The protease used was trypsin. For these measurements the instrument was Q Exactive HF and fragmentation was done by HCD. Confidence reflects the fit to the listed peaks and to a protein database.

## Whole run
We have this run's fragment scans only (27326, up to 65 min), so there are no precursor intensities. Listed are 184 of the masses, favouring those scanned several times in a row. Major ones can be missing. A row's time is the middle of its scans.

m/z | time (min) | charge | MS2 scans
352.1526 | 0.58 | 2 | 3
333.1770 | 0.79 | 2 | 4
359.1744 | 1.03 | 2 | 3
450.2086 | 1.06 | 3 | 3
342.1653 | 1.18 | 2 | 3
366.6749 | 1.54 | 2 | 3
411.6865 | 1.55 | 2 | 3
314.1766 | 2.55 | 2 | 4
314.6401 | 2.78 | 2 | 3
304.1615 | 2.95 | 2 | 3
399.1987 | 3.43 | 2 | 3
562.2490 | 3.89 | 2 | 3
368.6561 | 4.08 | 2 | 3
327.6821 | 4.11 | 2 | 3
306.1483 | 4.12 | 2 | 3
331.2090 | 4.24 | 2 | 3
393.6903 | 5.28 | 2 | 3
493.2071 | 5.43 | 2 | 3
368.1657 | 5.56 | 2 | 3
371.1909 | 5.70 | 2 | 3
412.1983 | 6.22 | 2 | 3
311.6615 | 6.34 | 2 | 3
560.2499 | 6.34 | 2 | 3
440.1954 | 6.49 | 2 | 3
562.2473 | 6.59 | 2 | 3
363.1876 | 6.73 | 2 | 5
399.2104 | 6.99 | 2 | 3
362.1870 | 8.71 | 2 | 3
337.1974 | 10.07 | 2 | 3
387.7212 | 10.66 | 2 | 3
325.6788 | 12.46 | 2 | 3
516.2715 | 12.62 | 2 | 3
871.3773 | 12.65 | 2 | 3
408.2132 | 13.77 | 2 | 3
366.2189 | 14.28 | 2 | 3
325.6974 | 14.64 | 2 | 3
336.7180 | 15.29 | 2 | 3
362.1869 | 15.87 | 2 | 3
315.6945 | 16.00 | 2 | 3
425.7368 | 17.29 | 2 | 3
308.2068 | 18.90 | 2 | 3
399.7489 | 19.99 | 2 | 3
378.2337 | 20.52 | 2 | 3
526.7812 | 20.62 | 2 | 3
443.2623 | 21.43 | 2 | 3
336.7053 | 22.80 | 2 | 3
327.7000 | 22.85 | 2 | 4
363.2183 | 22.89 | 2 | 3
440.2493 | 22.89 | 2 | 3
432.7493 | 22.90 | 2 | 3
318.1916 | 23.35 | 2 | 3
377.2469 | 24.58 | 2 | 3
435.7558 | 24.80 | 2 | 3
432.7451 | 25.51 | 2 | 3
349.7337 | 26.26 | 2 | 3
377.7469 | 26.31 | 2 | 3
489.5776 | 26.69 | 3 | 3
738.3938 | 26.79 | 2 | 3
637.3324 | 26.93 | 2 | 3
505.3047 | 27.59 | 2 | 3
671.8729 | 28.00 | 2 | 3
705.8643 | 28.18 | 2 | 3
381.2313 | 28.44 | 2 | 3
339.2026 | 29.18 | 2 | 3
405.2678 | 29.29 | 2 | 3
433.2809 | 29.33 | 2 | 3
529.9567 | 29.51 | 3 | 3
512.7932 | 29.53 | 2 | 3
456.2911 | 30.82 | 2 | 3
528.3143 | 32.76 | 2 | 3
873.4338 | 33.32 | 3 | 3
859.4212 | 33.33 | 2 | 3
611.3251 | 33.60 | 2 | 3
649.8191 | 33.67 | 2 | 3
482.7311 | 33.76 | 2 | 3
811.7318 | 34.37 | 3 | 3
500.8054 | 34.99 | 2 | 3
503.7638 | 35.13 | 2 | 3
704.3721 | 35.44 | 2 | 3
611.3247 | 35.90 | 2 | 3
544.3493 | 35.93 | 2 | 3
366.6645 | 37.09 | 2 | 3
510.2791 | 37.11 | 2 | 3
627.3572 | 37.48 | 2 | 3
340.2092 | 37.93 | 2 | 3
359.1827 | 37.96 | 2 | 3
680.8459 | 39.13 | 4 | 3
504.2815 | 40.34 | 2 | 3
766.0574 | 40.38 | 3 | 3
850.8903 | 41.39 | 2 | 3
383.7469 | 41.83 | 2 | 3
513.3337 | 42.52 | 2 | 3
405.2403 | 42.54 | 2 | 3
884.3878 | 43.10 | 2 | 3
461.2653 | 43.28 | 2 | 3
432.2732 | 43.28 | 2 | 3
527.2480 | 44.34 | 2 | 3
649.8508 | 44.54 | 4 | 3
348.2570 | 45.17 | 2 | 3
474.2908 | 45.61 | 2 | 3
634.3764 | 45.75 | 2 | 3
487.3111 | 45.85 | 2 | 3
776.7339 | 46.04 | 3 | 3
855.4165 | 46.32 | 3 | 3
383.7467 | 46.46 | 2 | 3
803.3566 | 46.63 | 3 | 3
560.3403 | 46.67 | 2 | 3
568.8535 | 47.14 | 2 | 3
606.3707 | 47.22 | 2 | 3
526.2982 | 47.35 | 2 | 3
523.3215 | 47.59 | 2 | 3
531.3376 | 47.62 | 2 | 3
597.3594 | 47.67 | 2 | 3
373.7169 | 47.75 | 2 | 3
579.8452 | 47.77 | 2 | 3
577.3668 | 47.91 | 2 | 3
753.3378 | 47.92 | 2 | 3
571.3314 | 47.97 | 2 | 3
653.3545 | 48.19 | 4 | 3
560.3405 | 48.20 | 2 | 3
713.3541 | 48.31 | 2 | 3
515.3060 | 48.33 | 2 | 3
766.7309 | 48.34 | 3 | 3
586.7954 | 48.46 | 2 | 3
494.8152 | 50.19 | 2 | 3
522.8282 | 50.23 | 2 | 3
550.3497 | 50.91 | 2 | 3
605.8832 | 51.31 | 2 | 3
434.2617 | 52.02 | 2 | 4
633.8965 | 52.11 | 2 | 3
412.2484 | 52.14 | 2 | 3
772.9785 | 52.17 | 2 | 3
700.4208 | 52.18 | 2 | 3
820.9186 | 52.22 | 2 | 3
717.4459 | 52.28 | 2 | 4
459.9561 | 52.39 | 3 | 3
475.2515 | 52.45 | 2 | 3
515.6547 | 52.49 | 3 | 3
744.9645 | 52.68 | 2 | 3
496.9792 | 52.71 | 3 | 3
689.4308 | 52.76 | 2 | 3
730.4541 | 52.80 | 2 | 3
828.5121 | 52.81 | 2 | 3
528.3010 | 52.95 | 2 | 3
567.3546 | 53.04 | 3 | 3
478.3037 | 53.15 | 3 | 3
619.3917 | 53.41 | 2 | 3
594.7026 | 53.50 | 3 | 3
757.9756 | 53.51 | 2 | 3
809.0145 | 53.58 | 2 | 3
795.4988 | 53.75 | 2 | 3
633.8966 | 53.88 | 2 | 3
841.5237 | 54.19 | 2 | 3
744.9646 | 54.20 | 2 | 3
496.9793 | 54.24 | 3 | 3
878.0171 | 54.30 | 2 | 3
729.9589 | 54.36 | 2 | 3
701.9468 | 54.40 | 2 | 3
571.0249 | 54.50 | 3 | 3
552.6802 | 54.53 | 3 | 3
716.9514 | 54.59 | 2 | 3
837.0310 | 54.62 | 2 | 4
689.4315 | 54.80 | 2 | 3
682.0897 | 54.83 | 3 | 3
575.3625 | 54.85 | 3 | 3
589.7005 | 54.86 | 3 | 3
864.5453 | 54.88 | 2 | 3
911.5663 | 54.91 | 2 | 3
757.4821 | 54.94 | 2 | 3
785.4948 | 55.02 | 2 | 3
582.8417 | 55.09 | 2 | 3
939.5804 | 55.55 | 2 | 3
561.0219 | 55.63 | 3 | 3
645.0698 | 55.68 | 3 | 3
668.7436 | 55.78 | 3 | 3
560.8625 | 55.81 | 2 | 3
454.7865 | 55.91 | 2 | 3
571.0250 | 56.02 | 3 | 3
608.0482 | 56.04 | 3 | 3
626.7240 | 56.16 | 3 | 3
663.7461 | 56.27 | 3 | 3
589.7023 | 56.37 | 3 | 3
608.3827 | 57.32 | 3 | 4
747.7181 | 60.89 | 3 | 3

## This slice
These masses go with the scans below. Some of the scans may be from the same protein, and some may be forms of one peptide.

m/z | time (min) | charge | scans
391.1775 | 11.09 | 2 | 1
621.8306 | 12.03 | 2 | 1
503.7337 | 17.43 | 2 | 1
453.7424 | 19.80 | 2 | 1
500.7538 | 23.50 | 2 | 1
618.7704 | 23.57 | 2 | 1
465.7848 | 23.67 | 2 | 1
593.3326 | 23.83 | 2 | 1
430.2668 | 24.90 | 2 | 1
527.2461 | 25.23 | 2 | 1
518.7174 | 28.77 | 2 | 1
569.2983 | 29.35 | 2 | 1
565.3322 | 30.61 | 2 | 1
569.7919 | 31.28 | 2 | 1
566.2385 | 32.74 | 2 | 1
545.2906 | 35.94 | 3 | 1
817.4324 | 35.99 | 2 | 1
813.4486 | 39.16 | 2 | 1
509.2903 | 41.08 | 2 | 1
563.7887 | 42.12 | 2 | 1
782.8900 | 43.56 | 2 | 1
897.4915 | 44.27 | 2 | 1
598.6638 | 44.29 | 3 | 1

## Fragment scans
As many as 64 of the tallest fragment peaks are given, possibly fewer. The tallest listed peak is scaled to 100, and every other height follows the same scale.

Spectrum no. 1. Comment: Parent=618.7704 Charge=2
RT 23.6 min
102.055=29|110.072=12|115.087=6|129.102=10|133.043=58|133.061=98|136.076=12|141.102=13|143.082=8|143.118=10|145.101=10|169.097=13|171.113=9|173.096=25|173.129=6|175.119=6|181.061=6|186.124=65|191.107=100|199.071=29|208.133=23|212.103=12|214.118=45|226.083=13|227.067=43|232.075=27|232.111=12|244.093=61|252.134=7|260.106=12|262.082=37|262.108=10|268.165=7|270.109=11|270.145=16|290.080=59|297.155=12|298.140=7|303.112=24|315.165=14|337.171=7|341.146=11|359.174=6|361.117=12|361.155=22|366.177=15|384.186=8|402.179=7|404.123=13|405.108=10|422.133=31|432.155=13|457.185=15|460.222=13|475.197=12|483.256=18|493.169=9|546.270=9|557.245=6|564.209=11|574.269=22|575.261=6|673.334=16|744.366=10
Fragment assignments:
  133.061 y1 +N
  262.108 y2 +E
  422.133 y3 +C(cam)
  493.169 y4 +A
  564.209 y5 +A
  214.118 b2 +NV
  315.165 b3 +T
  475.197 b4 +C(cam)
  574.269 b5 +V
  673.334 b6 +V
  744.366 b7 +A
  244.093 y2-18
  404.123 y3-18
  405.108 y3-17
  297.155 b3-18
  298.140 b3-17
  457.185 b4-18
  557.245 b5-17
  186.124 a2
  546.270 a5
  303.112 AAC(cam) internal
  359.174 C(cam)VV internal
  361.117 AC(cam)E internal
  361.155 VTC(cam) internal
  402.179 VAAC(cam) internal
  432.155 AAC(cam)E internal
  460.222 VTC(cam)V internal
  102.055 Imm-E
  133.043 Imm-C(cam)
Top candidate: NVTC(cam)VVAAC(cam)EN (high, 99%)

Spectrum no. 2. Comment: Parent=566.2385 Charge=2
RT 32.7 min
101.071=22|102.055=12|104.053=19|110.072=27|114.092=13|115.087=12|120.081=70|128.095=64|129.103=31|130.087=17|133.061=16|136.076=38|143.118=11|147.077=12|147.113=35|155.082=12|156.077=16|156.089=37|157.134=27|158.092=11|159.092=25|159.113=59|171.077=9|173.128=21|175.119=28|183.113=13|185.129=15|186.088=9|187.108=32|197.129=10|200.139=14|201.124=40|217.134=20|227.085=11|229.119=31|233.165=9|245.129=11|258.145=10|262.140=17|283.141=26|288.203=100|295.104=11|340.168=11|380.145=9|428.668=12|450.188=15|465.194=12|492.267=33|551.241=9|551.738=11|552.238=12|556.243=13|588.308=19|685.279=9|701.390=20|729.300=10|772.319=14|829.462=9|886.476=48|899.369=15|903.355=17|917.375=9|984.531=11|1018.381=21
Fragment assignments:
  147.113 y1 +K
  262.140 y2 +D
  556.243 y4 +YM
  685.279 y5 +E
  772.319 y6 +S
  903.355 y7 +M
  1018.381 y8 +D
  229.119 b2 +ID
  129.103 y1-18
  130.087 y1-17
  201.124 a2
  102.055 Imm-E
  104.053 Imm-M
  136.076 Imm-Y
Top candidate: IDMSEYMDK (high, 99%)

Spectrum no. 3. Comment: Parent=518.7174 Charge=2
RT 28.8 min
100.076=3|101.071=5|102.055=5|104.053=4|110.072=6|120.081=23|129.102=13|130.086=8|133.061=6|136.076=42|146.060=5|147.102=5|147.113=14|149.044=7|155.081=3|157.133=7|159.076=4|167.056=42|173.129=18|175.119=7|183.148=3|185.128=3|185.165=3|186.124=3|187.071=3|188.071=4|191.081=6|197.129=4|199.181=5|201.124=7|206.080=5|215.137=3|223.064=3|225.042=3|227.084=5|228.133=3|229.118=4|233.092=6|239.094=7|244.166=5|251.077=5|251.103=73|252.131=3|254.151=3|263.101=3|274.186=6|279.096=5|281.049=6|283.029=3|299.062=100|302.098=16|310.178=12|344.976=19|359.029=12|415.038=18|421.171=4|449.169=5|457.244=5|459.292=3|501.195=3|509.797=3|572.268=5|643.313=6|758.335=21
Fragment assignments:
  147.113 y1 +K
  310.178 y2 +Y
  457.244 y3 +F
  572.268 y4 +D
  643.313 y5 +A
  758.335 y6 +D
  279.096 b2 +DY
  129.102 y1-18
  130.086 y1-17
  251.103 a2
  302.098 DAD internal
  449.169 DADF internal
  120.081 Imm-F
  136.076 Imm-Y
Top candidate: DYDADFYK (fairly high, 95%)

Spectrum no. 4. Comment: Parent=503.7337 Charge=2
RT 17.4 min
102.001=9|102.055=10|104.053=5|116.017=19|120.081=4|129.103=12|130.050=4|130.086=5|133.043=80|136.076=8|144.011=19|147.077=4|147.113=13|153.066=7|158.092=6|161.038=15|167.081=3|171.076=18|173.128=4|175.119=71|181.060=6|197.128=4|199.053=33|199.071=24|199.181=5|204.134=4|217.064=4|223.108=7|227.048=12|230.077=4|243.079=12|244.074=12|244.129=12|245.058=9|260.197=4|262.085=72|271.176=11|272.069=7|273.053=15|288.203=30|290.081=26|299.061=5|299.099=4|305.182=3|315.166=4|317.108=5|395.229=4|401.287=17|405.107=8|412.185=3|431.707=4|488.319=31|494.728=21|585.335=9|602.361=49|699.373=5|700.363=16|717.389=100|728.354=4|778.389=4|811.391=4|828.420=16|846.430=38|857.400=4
Fragment assignments:
  175.119 y1 +R
  288.203 y2 +I
  401.287 y3 +L
  488.319 y4 +S
  602.361 y5 +N
  717.389 y6 +D
  846.430 y7 +E
  290.081 b2 +C(cam)E
  405.107 b3 +D
  158.092 y1-17
  271.176 y2-17
  585.335 y5-17
  699.373 y6-18
  700.363 y6-17
  828.420 y7-18
  272.069 b2-18
  133.043 a1
  262.085 a2
  494.728 precursor-18(2+)
  230.077 DN internal
  299.099 DNS-18 internal
  315.166 NSL internal
  317.108 DNS internal
  102.055 Imm-E
Top candidate: C(cam)EDNSLIR (high, 99%)

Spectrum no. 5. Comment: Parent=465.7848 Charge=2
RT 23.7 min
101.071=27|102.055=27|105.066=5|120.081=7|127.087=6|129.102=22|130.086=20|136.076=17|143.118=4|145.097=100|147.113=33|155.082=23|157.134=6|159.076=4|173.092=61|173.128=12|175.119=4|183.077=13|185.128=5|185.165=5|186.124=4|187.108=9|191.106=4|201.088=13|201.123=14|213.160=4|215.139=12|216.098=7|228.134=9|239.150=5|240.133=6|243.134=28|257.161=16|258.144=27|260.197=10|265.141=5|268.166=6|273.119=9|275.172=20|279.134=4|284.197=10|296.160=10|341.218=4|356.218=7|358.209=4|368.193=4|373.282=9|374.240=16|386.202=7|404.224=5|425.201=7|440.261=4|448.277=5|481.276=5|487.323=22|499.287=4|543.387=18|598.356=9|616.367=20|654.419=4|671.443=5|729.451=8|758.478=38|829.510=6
Fragment assignments:
  147.113 y1 +K
  260.197 y2 +L
  373.282 y3 +L
  543.387 y5 +GL
  671.443 y6 +Q
  758.478 y7 +S
  829.510 y8 +A
  173.092 b2 +TA
  129.102 y1-18
  130.086 y1-17
  654.419 y6-17
  155.082 b2-18
  145.097 a2
  273.119 SQG internal
  284.197 GLL internal
  386.202 SQGL internal
  101.071 Imm-Q
Top candidate: TASQGLLLK (high, 99%)

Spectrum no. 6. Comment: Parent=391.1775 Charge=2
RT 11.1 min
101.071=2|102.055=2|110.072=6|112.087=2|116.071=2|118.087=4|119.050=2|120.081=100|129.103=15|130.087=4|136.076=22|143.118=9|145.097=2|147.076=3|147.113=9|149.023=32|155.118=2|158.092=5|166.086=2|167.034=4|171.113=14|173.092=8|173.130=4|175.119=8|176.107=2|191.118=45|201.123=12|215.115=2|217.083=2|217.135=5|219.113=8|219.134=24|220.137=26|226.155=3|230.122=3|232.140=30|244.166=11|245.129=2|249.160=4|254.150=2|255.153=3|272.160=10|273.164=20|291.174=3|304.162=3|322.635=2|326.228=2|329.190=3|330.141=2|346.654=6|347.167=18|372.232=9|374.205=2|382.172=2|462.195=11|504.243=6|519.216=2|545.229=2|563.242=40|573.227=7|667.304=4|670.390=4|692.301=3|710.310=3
Fragment assignments:
  175.119 y1 +R
  232.140 y2 +G
  347.167 y3 +D
  462.195 y4 +D
  563.242 y5 +T
  710.310 y6 +F
  219.113 b2 +AF
  158.092 y1-17
  215.115 y2-17
  330.141 y3-17
  545.229 y5-18
  692.301 y6-18
  346.654 y6-18(2+)
  191.118 a2
  382.172 precursor-18(2+)
  217.083 TD internal
  112.087 Imm-R-17
  120.081 Imm-F
Top candidate: AFTDDGR (high, 99%)

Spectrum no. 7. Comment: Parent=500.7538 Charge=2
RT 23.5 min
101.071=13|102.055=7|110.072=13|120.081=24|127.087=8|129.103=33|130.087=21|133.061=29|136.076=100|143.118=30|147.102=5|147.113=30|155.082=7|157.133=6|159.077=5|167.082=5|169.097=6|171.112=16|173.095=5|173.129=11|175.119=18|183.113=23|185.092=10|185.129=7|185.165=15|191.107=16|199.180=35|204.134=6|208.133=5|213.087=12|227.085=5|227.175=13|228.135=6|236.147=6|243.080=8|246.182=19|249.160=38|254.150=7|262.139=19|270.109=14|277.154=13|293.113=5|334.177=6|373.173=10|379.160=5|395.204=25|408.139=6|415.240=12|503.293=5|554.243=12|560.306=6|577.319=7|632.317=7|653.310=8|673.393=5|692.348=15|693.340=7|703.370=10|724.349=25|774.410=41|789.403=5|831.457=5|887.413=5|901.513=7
Fragment assignments:
  147.113 y1 +K
  262.139 y2 +D
  554.243 y4 +YE
  653.310 y5 +V
  724.349 y6 +A
  887.413 y7 +Y
  277.154 b2 +LY
  129.103 y1-18
  130.087 y1-17
  373.173 y3-18
  249.160 a2
  334.177 YAV internal
  408.139 YED internal
  102.055 Imm-E
  136.076 Imm-Y
Top candidate: LYAVYEDK (high, 99%)

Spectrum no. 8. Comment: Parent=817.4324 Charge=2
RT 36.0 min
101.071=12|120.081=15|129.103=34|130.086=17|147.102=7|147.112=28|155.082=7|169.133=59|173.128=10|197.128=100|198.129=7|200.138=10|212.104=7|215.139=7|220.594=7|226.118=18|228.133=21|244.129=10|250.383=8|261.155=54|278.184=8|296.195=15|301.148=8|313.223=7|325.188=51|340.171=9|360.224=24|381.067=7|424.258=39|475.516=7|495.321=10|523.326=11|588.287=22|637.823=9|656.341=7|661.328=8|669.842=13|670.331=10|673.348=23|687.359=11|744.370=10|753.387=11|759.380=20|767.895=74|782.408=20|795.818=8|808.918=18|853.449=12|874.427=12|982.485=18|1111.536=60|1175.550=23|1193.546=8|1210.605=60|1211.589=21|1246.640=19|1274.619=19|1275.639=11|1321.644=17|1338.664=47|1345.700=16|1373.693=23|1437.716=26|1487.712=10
Fragment assignments:
  147.112 y1 +K
  261.155 y2 +N
  360.224 y3 +V
  982.485 y9
  1111.536 y10 +E
  1210.605 y11 +V
  1338.664 y12 +Q
  669.842 y12(2+)
  1437.716 y13 +V
  767.895 y14(2+) +P
  197.128 b2 +VP
  296.195 b3 +V
  424.258 b4 +Q
  523.326 b5 +V
  874.427 b8 +EE(na)A
  1274.619 b12
  1373.693 b13 +V
  129.103 y1-18
  130.086 y1-17
  244.129 y2-17
  1321.644 y12-17
  661.328 y12-17(2+)
  759.380 y14-17(2+)
  278.184 b3-18
  169.133 a2
  1246.640 a12
  808.918 precursor-17(2+)
  155.082 PG internal
  200.138 VQ-28 internal
  226.118 APG internal
  228.133 VQ internal
  325.188 PVQ internal
  101.071 Imm-Q
  120.081 Imm-F
  198.129 b2+i
Top candidate: VPVQVEEAPGFVVNK plus a sodium ion in place of a proton (+21.982 Da), site not determined (fairly high, 90%)

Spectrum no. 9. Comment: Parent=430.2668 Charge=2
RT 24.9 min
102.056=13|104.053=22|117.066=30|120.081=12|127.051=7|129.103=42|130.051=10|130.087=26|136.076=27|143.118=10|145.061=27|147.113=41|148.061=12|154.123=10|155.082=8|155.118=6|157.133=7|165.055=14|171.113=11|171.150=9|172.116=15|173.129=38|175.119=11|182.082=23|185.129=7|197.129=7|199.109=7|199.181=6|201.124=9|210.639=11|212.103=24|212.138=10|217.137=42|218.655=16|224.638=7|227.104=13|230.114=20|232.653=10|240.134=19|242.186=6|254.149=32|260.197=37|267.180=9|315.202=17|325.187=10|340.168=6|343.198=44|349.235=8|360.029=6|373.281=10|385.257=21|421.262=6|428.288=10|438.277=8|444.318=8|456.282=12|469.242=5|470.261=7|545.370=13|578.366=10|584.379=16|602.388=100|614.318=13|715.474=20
Fragment assignments:
  147.113 y1 +K
  260.197 y2 +I
  373.281 y3 +I
  444.318 y4 +A
  545.370 y5 +T
  602.388 y6 +G
  715.474 y7 +L
  145.061 b2 +GS
  129.103 y1-18
  130.087 y1-17
  242.186 y2-18
  584.379 y6-18
  349.235 y7-18(2+)
  127.051 b2-18
  240.134 b3-18
  469.242 b6-18
  117.066 a2
  421.262 precursor-18(2+)
  212.103 GTA-18 internal
  230.114 GTA internal
  343.198 LGTA internal
Top candidate: GSLGTAIIK (high, 99%)

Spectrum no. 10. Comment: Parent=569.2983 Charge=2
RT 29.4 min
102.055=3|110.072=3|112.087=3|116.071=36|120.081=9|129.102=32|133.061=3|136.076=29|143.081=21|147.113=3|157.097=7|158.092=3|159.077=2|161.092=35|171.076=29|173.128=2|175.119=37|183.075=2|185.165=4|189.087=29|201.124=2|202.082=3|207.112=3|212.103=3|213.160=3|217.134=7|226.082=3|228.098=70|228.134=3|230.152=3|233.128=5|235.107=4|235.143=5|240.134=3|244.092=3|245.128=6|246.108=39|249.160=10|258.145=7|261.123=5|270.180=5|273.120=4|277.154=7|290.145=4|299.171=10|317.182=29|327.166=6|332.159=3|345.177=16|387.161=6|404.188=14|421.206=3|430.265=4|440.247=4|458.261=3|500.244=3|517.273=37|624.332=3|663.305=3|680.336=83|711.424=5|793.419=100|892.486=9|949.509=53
Fragment assignments:
  175.119 y1 +R
  290.145 y2 +D
  404.188 y3 +N
  517.273 y4 +L
  680.336 y5 +Y
  793.419 y6 +L
  892.486 y7 +V
  949.509 y8 +G
  189.087 b2 +ST
  246.108 b3 +G
  345.177 b4 +V
  458.261 b5 +L
  158.092 y1-17
  273.120 y2-17
  387.161 y3-17
  500.244 y4-17
  663.305 y5-17
  332.159 y5-17(2+)
  171.076 b2-18
  228.098 b3-18
  327.166 b4-18
  440.247 b5-18
  161.092 a2
  317.182 a4
  430.265 a5
  129.102 GV-28 internal
  157.097 GV internal
  159.077 TG internal
  185.165 VL-28 internal
  213.160 VL internal
  228.134 LN internal
  240.134 TGV-18 internal
  249.160 LY-28 internal
  258.145 TGV internal
  270.180 GVL internal
  277.154 LY internal
  112.087 Imm-R-17
  136.076 Imm-Y
Top candidate: STGVLYLNDR (high, 99%)

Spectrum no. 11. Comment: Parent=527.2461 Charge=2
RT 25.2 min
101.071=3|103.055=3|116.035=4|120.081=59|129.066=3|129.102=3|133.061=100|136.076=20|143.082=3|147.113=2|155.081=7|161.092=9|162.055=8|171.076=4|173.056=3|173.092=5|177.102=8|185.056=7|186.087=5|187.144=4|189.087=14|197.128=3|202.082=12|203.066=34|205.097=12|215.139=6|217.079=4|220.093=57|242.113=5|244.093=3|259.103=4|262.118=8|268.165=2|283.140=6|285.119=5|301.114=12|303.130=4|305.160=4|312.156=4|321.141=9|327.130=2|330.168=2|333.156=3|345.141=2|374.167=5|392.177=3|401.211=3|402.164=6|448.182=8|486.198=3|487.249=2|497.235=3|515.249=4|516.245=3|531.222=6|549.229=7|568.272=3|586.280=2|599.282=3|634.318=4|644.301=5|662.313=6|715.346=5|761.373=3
Fragment assignments:
  133.061 y1 +N
  220.093 y2 +S
  321.141 y3 +T
  392.177 y4 +A
  205.097 b2 +FG
  262.118 b3 +G
  333.156 b4 +A
  448.182 b5 +D
  549.229 b6 +T
  662.313 b7 +L
  116.035 y1-17
  202.082 y2-18
  203.066 y2-17
  303.130 y3-18
  374.167 y4-18
  487.249 y5-18
  531.222 b6-18
  644.301 b7-18
  715.346 b8-18
  177.102 a2
  305.160 a4
  634.318 a7
  101.071 GA-28 internal
  129.066 GA internal
  155.081 AT-18 internal
  161.092 TS-28 internal
  171.076 TS-18 internal
  173.092 AT internal
  186.087 GGA internal
  187.144 TL-28 internal
  189.087 TS internal
  197.128 TL-18 internal
  215.139 TL internal
  244.093 GAD internal
  301.114 GGAD internal
  312.156 DTL-18 internal
  330.168 DTL internal
  345.141 GADT internal
  120.081 Imm-F
Top candidate: FGGADTLATSN (high, 99%)

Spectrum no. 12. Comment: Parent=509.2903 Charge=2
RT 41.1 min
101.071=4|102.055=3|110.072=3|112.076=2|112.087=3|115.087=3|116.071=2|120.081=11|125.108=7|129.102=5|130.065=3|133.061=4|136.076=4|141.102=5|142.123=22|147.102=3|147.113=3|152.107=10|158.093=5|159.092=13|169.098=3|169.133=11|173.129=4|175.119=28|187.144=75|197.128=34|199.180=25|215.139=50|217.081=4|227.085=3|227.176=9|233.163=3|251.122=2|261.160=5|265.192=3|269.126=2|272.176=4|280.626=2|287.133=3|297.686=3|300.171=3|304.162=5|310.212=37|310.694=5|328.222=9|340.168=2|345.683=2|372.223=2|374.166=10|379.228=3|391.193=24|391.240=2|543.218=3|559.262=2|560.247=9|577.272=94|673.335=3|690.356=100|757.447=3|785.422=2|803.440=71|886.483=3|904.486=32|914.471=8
Fragment assignments:
  175.119 y1 +R
  304.162 y2 +E
  391.193 y3 +S
  577.272 y4 +W
  690.356 y5 +L
  345.683 y5(2+)
  803.440 y6 +I
  904.486 y7 +T
  215.139 b2 +LT
  328.222 b3 +I
  158.093 y1-17
  287.133 y2-17
  374.166 y3-17
  559.262 y4-18
  560.247 y4-17
  280.626 y4-17(2+)
  673.335 y5-17
  886.483 y7-18
  197.128 b2-18
  310.212 b3-18
  187.144 a2
  199.180 IL-28 internal
  217.081 SE internal
  227.176 IL internal
  272.176 LW-28 internal
  300.171 LW internal
  102.055 Imm-E
  112.087 Imm-R-17
  159.092 Imm-W
Top candidate: LTILWSER (high, 99%)

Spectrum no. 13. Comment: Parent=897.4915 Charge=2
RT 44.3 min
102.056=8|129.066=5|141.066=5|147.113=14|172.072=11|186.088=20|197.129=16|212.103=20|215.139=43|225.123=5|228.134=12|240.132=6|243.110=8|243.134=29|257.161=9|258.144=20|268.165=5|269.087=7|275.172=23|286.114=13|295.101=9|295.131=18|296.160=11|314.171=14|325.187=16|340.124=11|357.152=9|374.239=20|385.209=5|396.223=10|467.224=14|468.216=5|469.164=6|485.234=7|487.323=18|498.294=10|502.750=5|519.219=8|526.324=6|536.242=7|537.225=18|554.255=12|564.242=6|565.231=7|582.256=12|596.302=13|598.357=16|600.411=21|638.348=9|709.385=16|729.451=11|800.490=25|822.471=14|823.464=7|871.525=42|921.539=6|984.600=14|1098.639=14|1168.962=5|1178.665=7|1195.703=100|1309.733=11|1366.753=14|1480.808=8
Fragment assignments: no ion series assigned
Top candidate: unassigned

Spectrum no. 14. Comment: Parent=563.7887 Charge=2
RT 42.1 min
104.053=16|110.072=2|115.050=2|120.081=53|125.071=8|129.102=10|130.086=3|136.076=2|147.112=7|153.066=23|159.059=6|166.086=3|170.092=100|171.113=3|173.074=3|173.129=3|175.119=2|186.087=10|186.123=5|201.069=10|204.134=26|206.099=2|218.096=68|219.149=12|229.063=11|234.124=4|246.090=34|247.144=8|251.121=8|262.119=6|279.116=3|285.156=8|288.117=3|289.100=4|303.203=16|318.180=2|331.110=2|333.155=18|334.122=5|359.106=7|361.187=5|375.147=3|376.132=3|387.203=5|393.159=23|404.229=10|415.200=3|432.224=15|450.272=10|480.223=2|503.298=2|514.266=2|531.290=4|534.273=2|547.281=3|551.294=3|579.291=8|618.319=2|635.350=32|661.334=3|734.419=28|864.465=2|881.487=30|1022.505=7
Fragment assignments:
  147.112 y1 +K
  204.134 y2 +G
  303.203 y3 +V
  450.272 y4 +F
  635.350 y6 +AN
  318.180 y6(2+)
  734.419 y7 +V
  881.487 y8 +F
  246.090 b2 +NM
  393.159 b3 +F
  129.102 y1-18
  130.086 y1-17
  186.123 y2-18
  547.281 y5-17
  618.319 y6-17
  864.465 y8-17
  229.063 b2-17
  375.147 b3-18
  376.132 b3-17
  218.096 a2
  171.113 VA internal
  186.087 AN internal
  219.149 FV-28 internal
  234.124 NF-28 internal
  247.144 FV internal
  251.121 MF-28 internal
  262.119 NF internal
  279.116 MF internal
  285.156 VAN internal
  333.155 ANF internal
  361.187 NFV internal
  432.224 FVAN internal
  104.053 Imm-M
  120.081 Imm-F
Top candidate: NMFVANFVGK (high, 99%)

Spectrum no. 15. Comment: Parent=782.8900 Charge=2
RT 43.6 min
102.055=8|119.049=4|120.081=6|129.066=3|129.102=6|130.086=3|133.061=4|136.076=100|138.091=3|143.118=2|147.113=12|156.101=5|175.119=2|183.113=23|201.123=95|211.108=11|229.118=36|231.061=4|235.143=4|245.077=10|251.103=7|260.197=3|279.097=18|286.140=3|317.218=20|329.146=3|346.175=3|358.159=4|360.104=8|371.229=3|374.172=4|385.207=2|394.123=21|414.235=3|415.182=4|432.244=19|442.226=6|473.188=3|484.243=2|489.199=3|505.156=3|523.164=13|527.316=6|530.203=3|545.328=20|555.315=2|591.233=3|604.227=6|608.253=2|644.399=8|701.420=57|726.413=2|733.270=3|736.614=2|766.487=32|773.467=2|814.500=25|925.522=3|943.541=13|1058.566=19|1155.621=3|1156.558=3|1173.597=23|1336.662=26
Fragment assignments:
  147.113 y1 +K
  260.197 y2 +I
  317.218 y3 +G
  432.244 y4 +D
  545.328 y5 +I
  644.399 y6 +V
  701.420 y7 +G
  814.500 y8 +I
  943.541 y9 +E
  1058.566 y10 +D
  1173.597 y11 +D
  1336.662 y12 +Y
  229.118 b2 +EV
  129.102 y1-18
  130.086 y1-17
  414.235 y4-18
  527.316 y5-18
  925.522 y9-18
  1156.558 y11-17
  211.108 b2-18
  374.172 b3-18
  489.199 b4-18
  604.227 b5-18
  733.270 b6-18
  102.055 a1
  201.123 a2
  231.061 DD internal
  245.077 DE internal
  251.103 YD-28 internal
  279.097 YD internal
  286.140 IDG internal
  358.159 DEI internal
  360.104 DDE internal
  385.207 GVID internal
  394.123 YDD internal
  415.182 DEIG internal
  473.188 DDEI internal
  523.164 YDDE internal
  136.076 Imm-Y
Top candidate: EVYDDEIGVIDGIK (high, 99%)

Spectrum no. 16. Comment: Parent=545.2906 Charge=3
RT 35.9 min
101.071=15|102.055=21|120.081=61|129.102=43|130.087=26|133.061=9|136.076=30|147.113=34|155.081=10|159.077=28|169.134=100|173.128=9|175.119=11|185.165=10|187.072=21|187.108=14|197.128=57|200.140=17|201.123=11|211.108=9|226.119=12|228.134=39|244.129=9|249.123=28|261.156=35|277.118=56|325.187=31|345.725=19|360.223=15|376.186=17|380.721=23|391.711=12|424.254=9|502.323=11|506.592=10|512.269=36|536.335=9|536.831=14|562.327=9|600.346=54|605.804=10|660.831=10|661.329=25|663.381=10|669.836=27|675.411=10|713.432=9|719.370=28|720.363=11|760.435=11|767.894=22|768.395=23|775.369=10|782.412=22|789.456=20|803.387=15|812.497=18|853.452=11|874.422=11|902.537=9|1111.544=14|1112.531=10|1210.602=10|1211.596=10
Same neutral mass as scan 8, in a different charge state and at about the same time. Shared peaks include that scan's b8, y1, y2, y3, y10, y11, y12(2+) and y14(2+).
Fragment assignments:
  147.113 y1 +K
  261.156 y2 +N
  360.223 y3 +V
  663.381 y6 +GFV
  760.435 y7 +P
  380.721 y7(2+)
  1111.544 y10 +EE(na)A
  1210.602 y11 +V
  605.804 y11(2+)
  669.836 y12(2+) +Q
  719.370 y13(2+) +V
  767.894 y14(2+) +P
  512.269 y14(3+)
  197.128 b2 +VP
  424.254 b4 +VQ
  803.387 b7 +VEE(na)
  874.422 b8 +A
  129.102 y1-18
  130.087 y1-17
  244.129 y2-17
  660.831 y12-18(2+)
  661.329 y12-17(2+)
  169.134 a2
  155.081 PG internal
  200.140 VQ-28 internal
  226.119 APG internal
  228.134 VQ internal
  325.187 PVQ internal
  101.071 Imm-Q
  102.055 Imm-E
  120.081 Imm-F
  768.395 y14(2+)+i
  1211.596 y11+i
Top candidate: VPVQVEEAPGFVVNK, carrying a sodium ion in place of a proton (+21.982 Da) at an undetermined site (fairly high, 90%)

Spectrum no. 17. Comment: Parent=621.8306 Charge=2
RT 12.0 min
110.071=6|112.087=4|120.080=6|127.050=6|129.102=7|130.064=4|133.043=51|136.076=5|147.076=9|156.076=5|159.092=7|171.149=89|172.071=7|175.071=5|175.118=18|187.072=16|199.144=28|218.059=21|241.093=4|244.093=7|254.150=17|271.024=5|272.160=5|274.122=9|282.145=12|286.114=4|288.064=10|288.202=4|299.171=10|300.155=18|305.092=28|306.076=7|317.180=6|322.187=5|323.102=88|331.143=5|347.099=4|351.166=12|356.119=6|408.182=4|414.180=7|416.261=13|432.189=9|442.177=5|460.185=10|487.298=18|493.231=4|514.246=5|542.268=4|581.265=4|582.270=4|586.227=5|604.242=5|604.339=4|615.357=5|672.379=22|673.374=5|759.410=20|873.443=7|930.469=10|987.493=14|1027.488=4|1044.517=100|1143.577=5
Fragment assignments:
  175.118 y1 +R
  288.202 y2 +I
  416.261 y4 +GA
  487.298 y5 +A
  615.357 y6 +Q
  672.379 y7 +G
  759.410 y8 +S
  873.443 y9 +N
  930.469 y10 +G
  987.493 y11 +G
  1044.517 y12 +G
  1143.577 y13 +V
  199.144 b2 +VV
  1027.488 y12-17
  514.246 y12-17(2+)
  171.149 a2
  172.071 GN internal
  286.114 GGGN internal
  112.087 Imm-R-17
Top candidate: VVGGGNSGQAGAIR (high, 99%)

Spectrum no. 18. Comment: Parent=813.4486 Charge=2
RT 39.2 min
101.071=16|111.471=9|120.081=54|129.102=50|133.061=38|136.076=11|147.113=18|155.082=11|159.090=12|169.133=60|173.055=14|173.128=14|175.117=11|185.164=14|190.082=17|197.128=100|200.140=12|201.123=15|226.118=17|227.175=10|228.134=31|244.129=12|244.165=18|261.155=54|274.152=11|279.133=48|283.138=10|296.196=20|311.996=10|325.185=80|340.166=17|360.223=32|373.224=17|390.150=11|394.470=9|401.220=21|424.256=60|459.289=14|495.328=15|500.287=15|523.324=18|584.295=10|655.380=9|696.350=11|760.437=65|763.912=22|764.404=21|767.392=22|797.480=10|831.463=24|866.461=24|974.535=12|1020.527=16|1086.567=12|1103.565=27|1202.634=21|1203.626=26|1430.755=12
Compared with scan 16, the neutral mass is about 7.97 Da lighter. Shared peaks include that scan's b2, b4, y1, y2, y3 and y7. Moved by the same mass, divided by the ion's charge: scan 16's b8 to 866.461, y10 to 1103.565, y11 to 1202.634, y14(2+) to 763.912.
Fragment assignments:
  147.113 y1 +K
  261.155 y2 +N
  360.223 y3 +V
  459.289 y4 +V
  760.437 y7 +PGF
  831.463 y8 +A
  974.535 y9 +E(me)
  1103.565 y10 +E
  1202.634 y11 +V
  763.912 y14(2+) +PVQ
  197.128 b2 +VP
  296.196 b3 +V
  424.256 b4 +Q
  523.324 b5 +V
  866.461 b8 +EE(me)A
  1020.527 b10 +PG
  129.102 y1-18
  244.129 y2-17
  169.133 a2
  495.328 a5
  155.082 PG internal
  200.140 VQ-28 internal
  226.118 APG internal
  228.134 VQ internal
  325.185 PVQ internal
  401.220 PGFV internal
  500.287 PGFVV internal
  696.350 PVQVEE(me) internal
  101.071 Imm-Q
  120.081 Imm-F
Top candidate: VPVQVEE(me)APGFVVNK (fairly high, 85%) or VPVQVE(me)EAPGFVVNK (very low, 5%)

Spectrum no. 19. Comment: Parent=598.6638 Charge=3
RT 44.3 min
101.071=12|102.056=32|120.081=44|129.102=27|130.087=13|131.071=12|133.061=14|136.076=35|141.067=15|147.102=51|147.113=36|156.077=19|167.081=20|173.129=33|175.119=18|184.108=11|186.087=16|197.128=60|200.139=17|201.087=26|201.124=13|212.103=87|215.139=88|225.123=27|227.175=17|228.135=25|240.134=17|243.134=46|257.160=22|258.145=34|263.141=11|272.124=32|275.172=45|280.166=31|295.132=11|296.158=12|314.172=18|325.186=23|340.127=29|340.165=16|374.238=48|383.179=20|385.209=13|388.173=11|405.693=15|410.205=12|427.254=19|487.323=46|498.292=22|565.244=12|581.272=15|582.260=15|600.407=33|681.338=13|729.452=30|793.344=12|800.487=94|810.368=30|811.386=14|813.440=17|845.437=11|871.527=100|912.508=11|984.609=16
Fragment assignments: no ion series assigned
Top candidate: unassigned

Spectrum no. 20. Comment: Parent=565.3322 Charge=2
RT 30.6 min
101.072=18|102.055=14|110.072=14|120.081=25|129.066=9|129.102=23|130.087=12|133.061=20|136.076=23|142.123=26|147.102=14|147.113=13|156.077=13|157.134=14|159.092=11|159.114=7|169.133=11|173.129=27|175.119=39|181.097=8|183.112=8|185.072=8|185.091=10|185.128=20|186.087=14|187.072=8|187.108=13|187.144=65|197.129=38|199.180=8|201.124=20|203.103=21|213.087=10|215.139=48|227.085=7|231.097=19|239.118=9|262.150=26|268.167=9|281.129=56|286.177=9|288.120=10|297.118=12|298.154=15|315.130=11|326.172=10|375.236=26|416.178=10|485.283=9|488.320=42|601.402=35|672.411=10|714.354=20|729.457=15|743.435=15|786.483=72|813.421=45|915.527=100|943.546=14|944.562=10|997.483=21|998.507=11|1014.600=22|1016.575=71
Fragment assignments:
  175.119 y1 +R
  262.150 y2 +S
  375.236 y3 +L
  488.320 y4 +I
  601.402 y5 +I
  729.457 y6 +Q
  786.483 y7 +G
  915.527 y8 +E
  1016.575 y9 +T
  215.139 b2 +IT
  197.129 b2-18
  326.172 b3-18
  187.144 a2
  173.129 LS-28 internal
  183.112 LS-18 internal
  186.087 GQ internal
  187.072 EG internal
  201.124 LS internal
  203.103 TE-28 internal
  213.087 TE-18 internal
  231.097 TE internal
  288.120 TEG internal
  297.118 EGQ-18 internal
  315.130 EGQ internal
  416.178 TEGQ internal
  101.072 Imm-Q
  102.055 Imm-E
Top candidate: ITEGQIILSR (high, 99%)

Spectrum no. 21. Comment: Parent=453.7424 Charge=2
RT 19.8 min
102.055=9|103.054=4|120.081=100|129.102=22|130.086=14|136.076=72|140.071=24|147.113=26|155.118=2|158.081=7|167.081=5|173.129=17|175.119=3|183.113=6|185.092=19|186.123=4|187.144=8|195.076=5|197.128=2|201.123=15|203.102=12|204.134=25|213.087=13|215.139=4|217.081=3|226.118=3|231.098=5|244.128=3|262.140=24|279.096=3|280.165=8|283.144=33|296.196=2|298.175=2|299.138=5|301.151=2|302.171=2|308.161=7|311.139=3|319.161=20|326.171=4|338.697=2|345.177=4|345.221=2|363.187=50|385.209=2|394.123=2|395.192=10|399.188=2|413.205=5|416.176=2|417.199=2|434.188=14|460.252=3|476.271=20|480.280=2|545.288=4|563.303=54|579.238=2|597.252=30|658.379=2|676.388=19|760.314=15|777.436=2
Fragment assignments:
  147.113 y1 +K
  262.140 y2 +D
  363.187 y3 +T
  476.271 y4 +I
  563.303 y5 +S
  676.388 y6 +L
  338.697 y6(2+)
  777.436 y7 +T
  231.098 b2 +ET
  129.102 y1-18
  130.086 y1-17
  244.128 y2-18
  345.177 y3-18
  545.288 y5-18
  658.379 y6-18
  213.087 b2-18
  326.171 b3-18
  413.205 b4-18
  102.055 a1
  203.102 a2
  302.171 TLS internal
  417.199 SITD internal
Top candidate: ETLSITDK (high, 99%)

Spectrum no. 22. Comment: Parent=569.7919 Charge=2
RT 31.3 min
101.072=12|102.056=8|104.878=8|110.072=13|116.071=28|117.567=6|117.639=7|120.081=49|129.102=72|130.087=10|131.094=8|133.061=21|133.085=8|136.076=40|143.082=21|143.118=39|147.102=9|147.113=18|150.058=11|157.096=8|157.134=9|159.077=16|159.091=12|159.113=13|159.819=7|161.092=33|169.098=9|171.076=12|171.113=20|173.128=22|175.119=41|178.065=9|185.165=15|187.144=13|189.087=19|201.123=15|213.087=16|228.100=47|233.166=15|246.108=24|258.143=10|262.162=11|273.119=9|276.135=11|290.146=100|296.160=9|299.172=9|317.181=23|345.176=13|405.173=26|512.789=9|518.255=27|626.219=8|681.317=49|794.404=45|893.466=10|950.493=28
Relative to scan 10, this peptide measures about 0.99 Da heavier. The peaks in common include scan 10's b2, b3, b4, y1 and y2. Shifted by that mass: that scan's y3 to 405.173, y4 to 518.255, y5 to 681.317, y6 to 794.404, y7 to 893.466.
Fragment assignments:
  175.119 y1 +R
  290.146 y2 +D
  405.173 y3 +N(deam)
  518.255 y4 +L
  681.317 y5 +Y
  794.404 y6 +L
  893.466 y7 +V
  950.493 y8 +G
  189.087 b2 +ST
  246.108 b3 +G
  345.176 b4 +V
  273.119 y2-17
  171.076 b2-18
  228.100 b3-18
  161.092 a2
  317.181 a4
  129.102 GV-28 internal
  157.096 GV internal
  159.077 TG internal
  258.143 TGV internal
  136.076 Imm-Y
Top candidate: STGVLYLN(deam)DR (high, 99%)

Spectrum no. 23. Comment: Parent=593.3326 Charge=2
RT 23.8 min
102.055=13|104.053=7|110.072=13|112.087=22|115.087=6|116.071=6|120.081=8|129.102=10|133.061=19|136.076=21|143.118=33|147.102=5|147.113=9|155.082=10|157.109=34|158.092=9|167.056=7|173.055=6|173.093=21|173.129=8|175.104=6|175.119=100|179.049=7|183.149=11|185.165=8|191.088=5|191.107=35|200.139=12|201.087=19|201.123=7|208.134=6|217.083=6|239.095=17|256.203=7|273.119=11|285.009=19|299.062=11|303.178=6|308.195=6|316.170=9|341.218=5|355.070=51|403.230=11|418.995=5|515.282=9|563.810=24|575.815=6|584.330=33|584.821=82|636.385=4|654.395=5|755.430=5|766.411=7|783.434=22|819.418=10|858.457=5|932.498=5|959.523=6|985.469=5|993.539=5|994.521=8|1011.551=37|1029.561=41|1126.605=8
Fragment assignments:
  175.119 y1 +R
  403.230 y3 +ID
  819.418 y7
  932.498 y8 +I
  1029.561 y9 +P
  515.282 y9(2+)
  654.395 b6
  783.434 b7 +E
  1011.551 b9 +ID
  157.109 y1-18
  158.092 y1-17
  273.119 y2-17
  636.385 b6-18
  766.411 b7-17
  993.539 b9-18
  994.521 b9-17
  584.330 precursor-18(2+)
  584.821 precursor-17(2+)
  173.129 IS-28 internal
  201.123 IS internal
  217.083 SE internal
  102.055 Imm-E
  112.087 Imm-R-17
Top candidate: RPISISEIDR (high, 99%)

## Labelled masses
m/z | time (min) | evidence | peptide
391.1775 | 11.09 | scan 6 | AFTDDGR
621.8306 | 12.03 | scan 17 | VVGGGNSGQAGAIR
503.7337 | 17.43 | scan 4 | C(cam)EDNSLIR
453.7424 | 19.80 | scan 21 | ETLSITDK
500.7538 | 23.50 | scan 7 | LYAVYEDK
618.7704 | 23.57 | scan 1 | NVTC(cam)VVAAC(cam)EN
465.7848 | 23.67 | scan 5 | TASQGLLLK
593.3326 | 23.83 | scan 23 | RPISISEIDR
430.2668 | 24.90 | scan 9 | GSLGTAIIK
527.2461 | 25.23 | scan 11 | FGGADTLATSN
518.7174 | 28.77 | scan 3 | DYDADFYK
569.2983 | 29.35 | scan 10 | STGVLYLNDR
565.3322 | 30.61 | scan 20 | ITEGQIILSR
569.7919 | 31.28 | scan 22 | STGVLYLN(deam)DR
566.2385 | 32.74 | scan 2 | IDMSEYMDK
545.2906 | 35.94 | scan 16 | VPVQVEEAPGFVVNK with a sodium ion in place of a proton (+21.982 Da) (unlocalised)
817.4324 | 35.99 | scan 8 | VPVQVEEAPGFVVNK and a sodium ion in place of a proton (+21.982 Da), position not fixed by the fragments
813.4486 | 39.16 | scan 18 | VPVQVEE(me)APGFVVNK (site uncertain)
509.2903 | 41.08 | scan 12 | LTILWSER
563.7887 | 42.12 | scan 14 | NMFVANFVGK
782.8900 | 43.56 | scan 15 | EVYDDEIGVIDGIK
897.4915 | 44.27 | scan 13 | unknown
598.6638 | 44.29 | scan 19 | unknown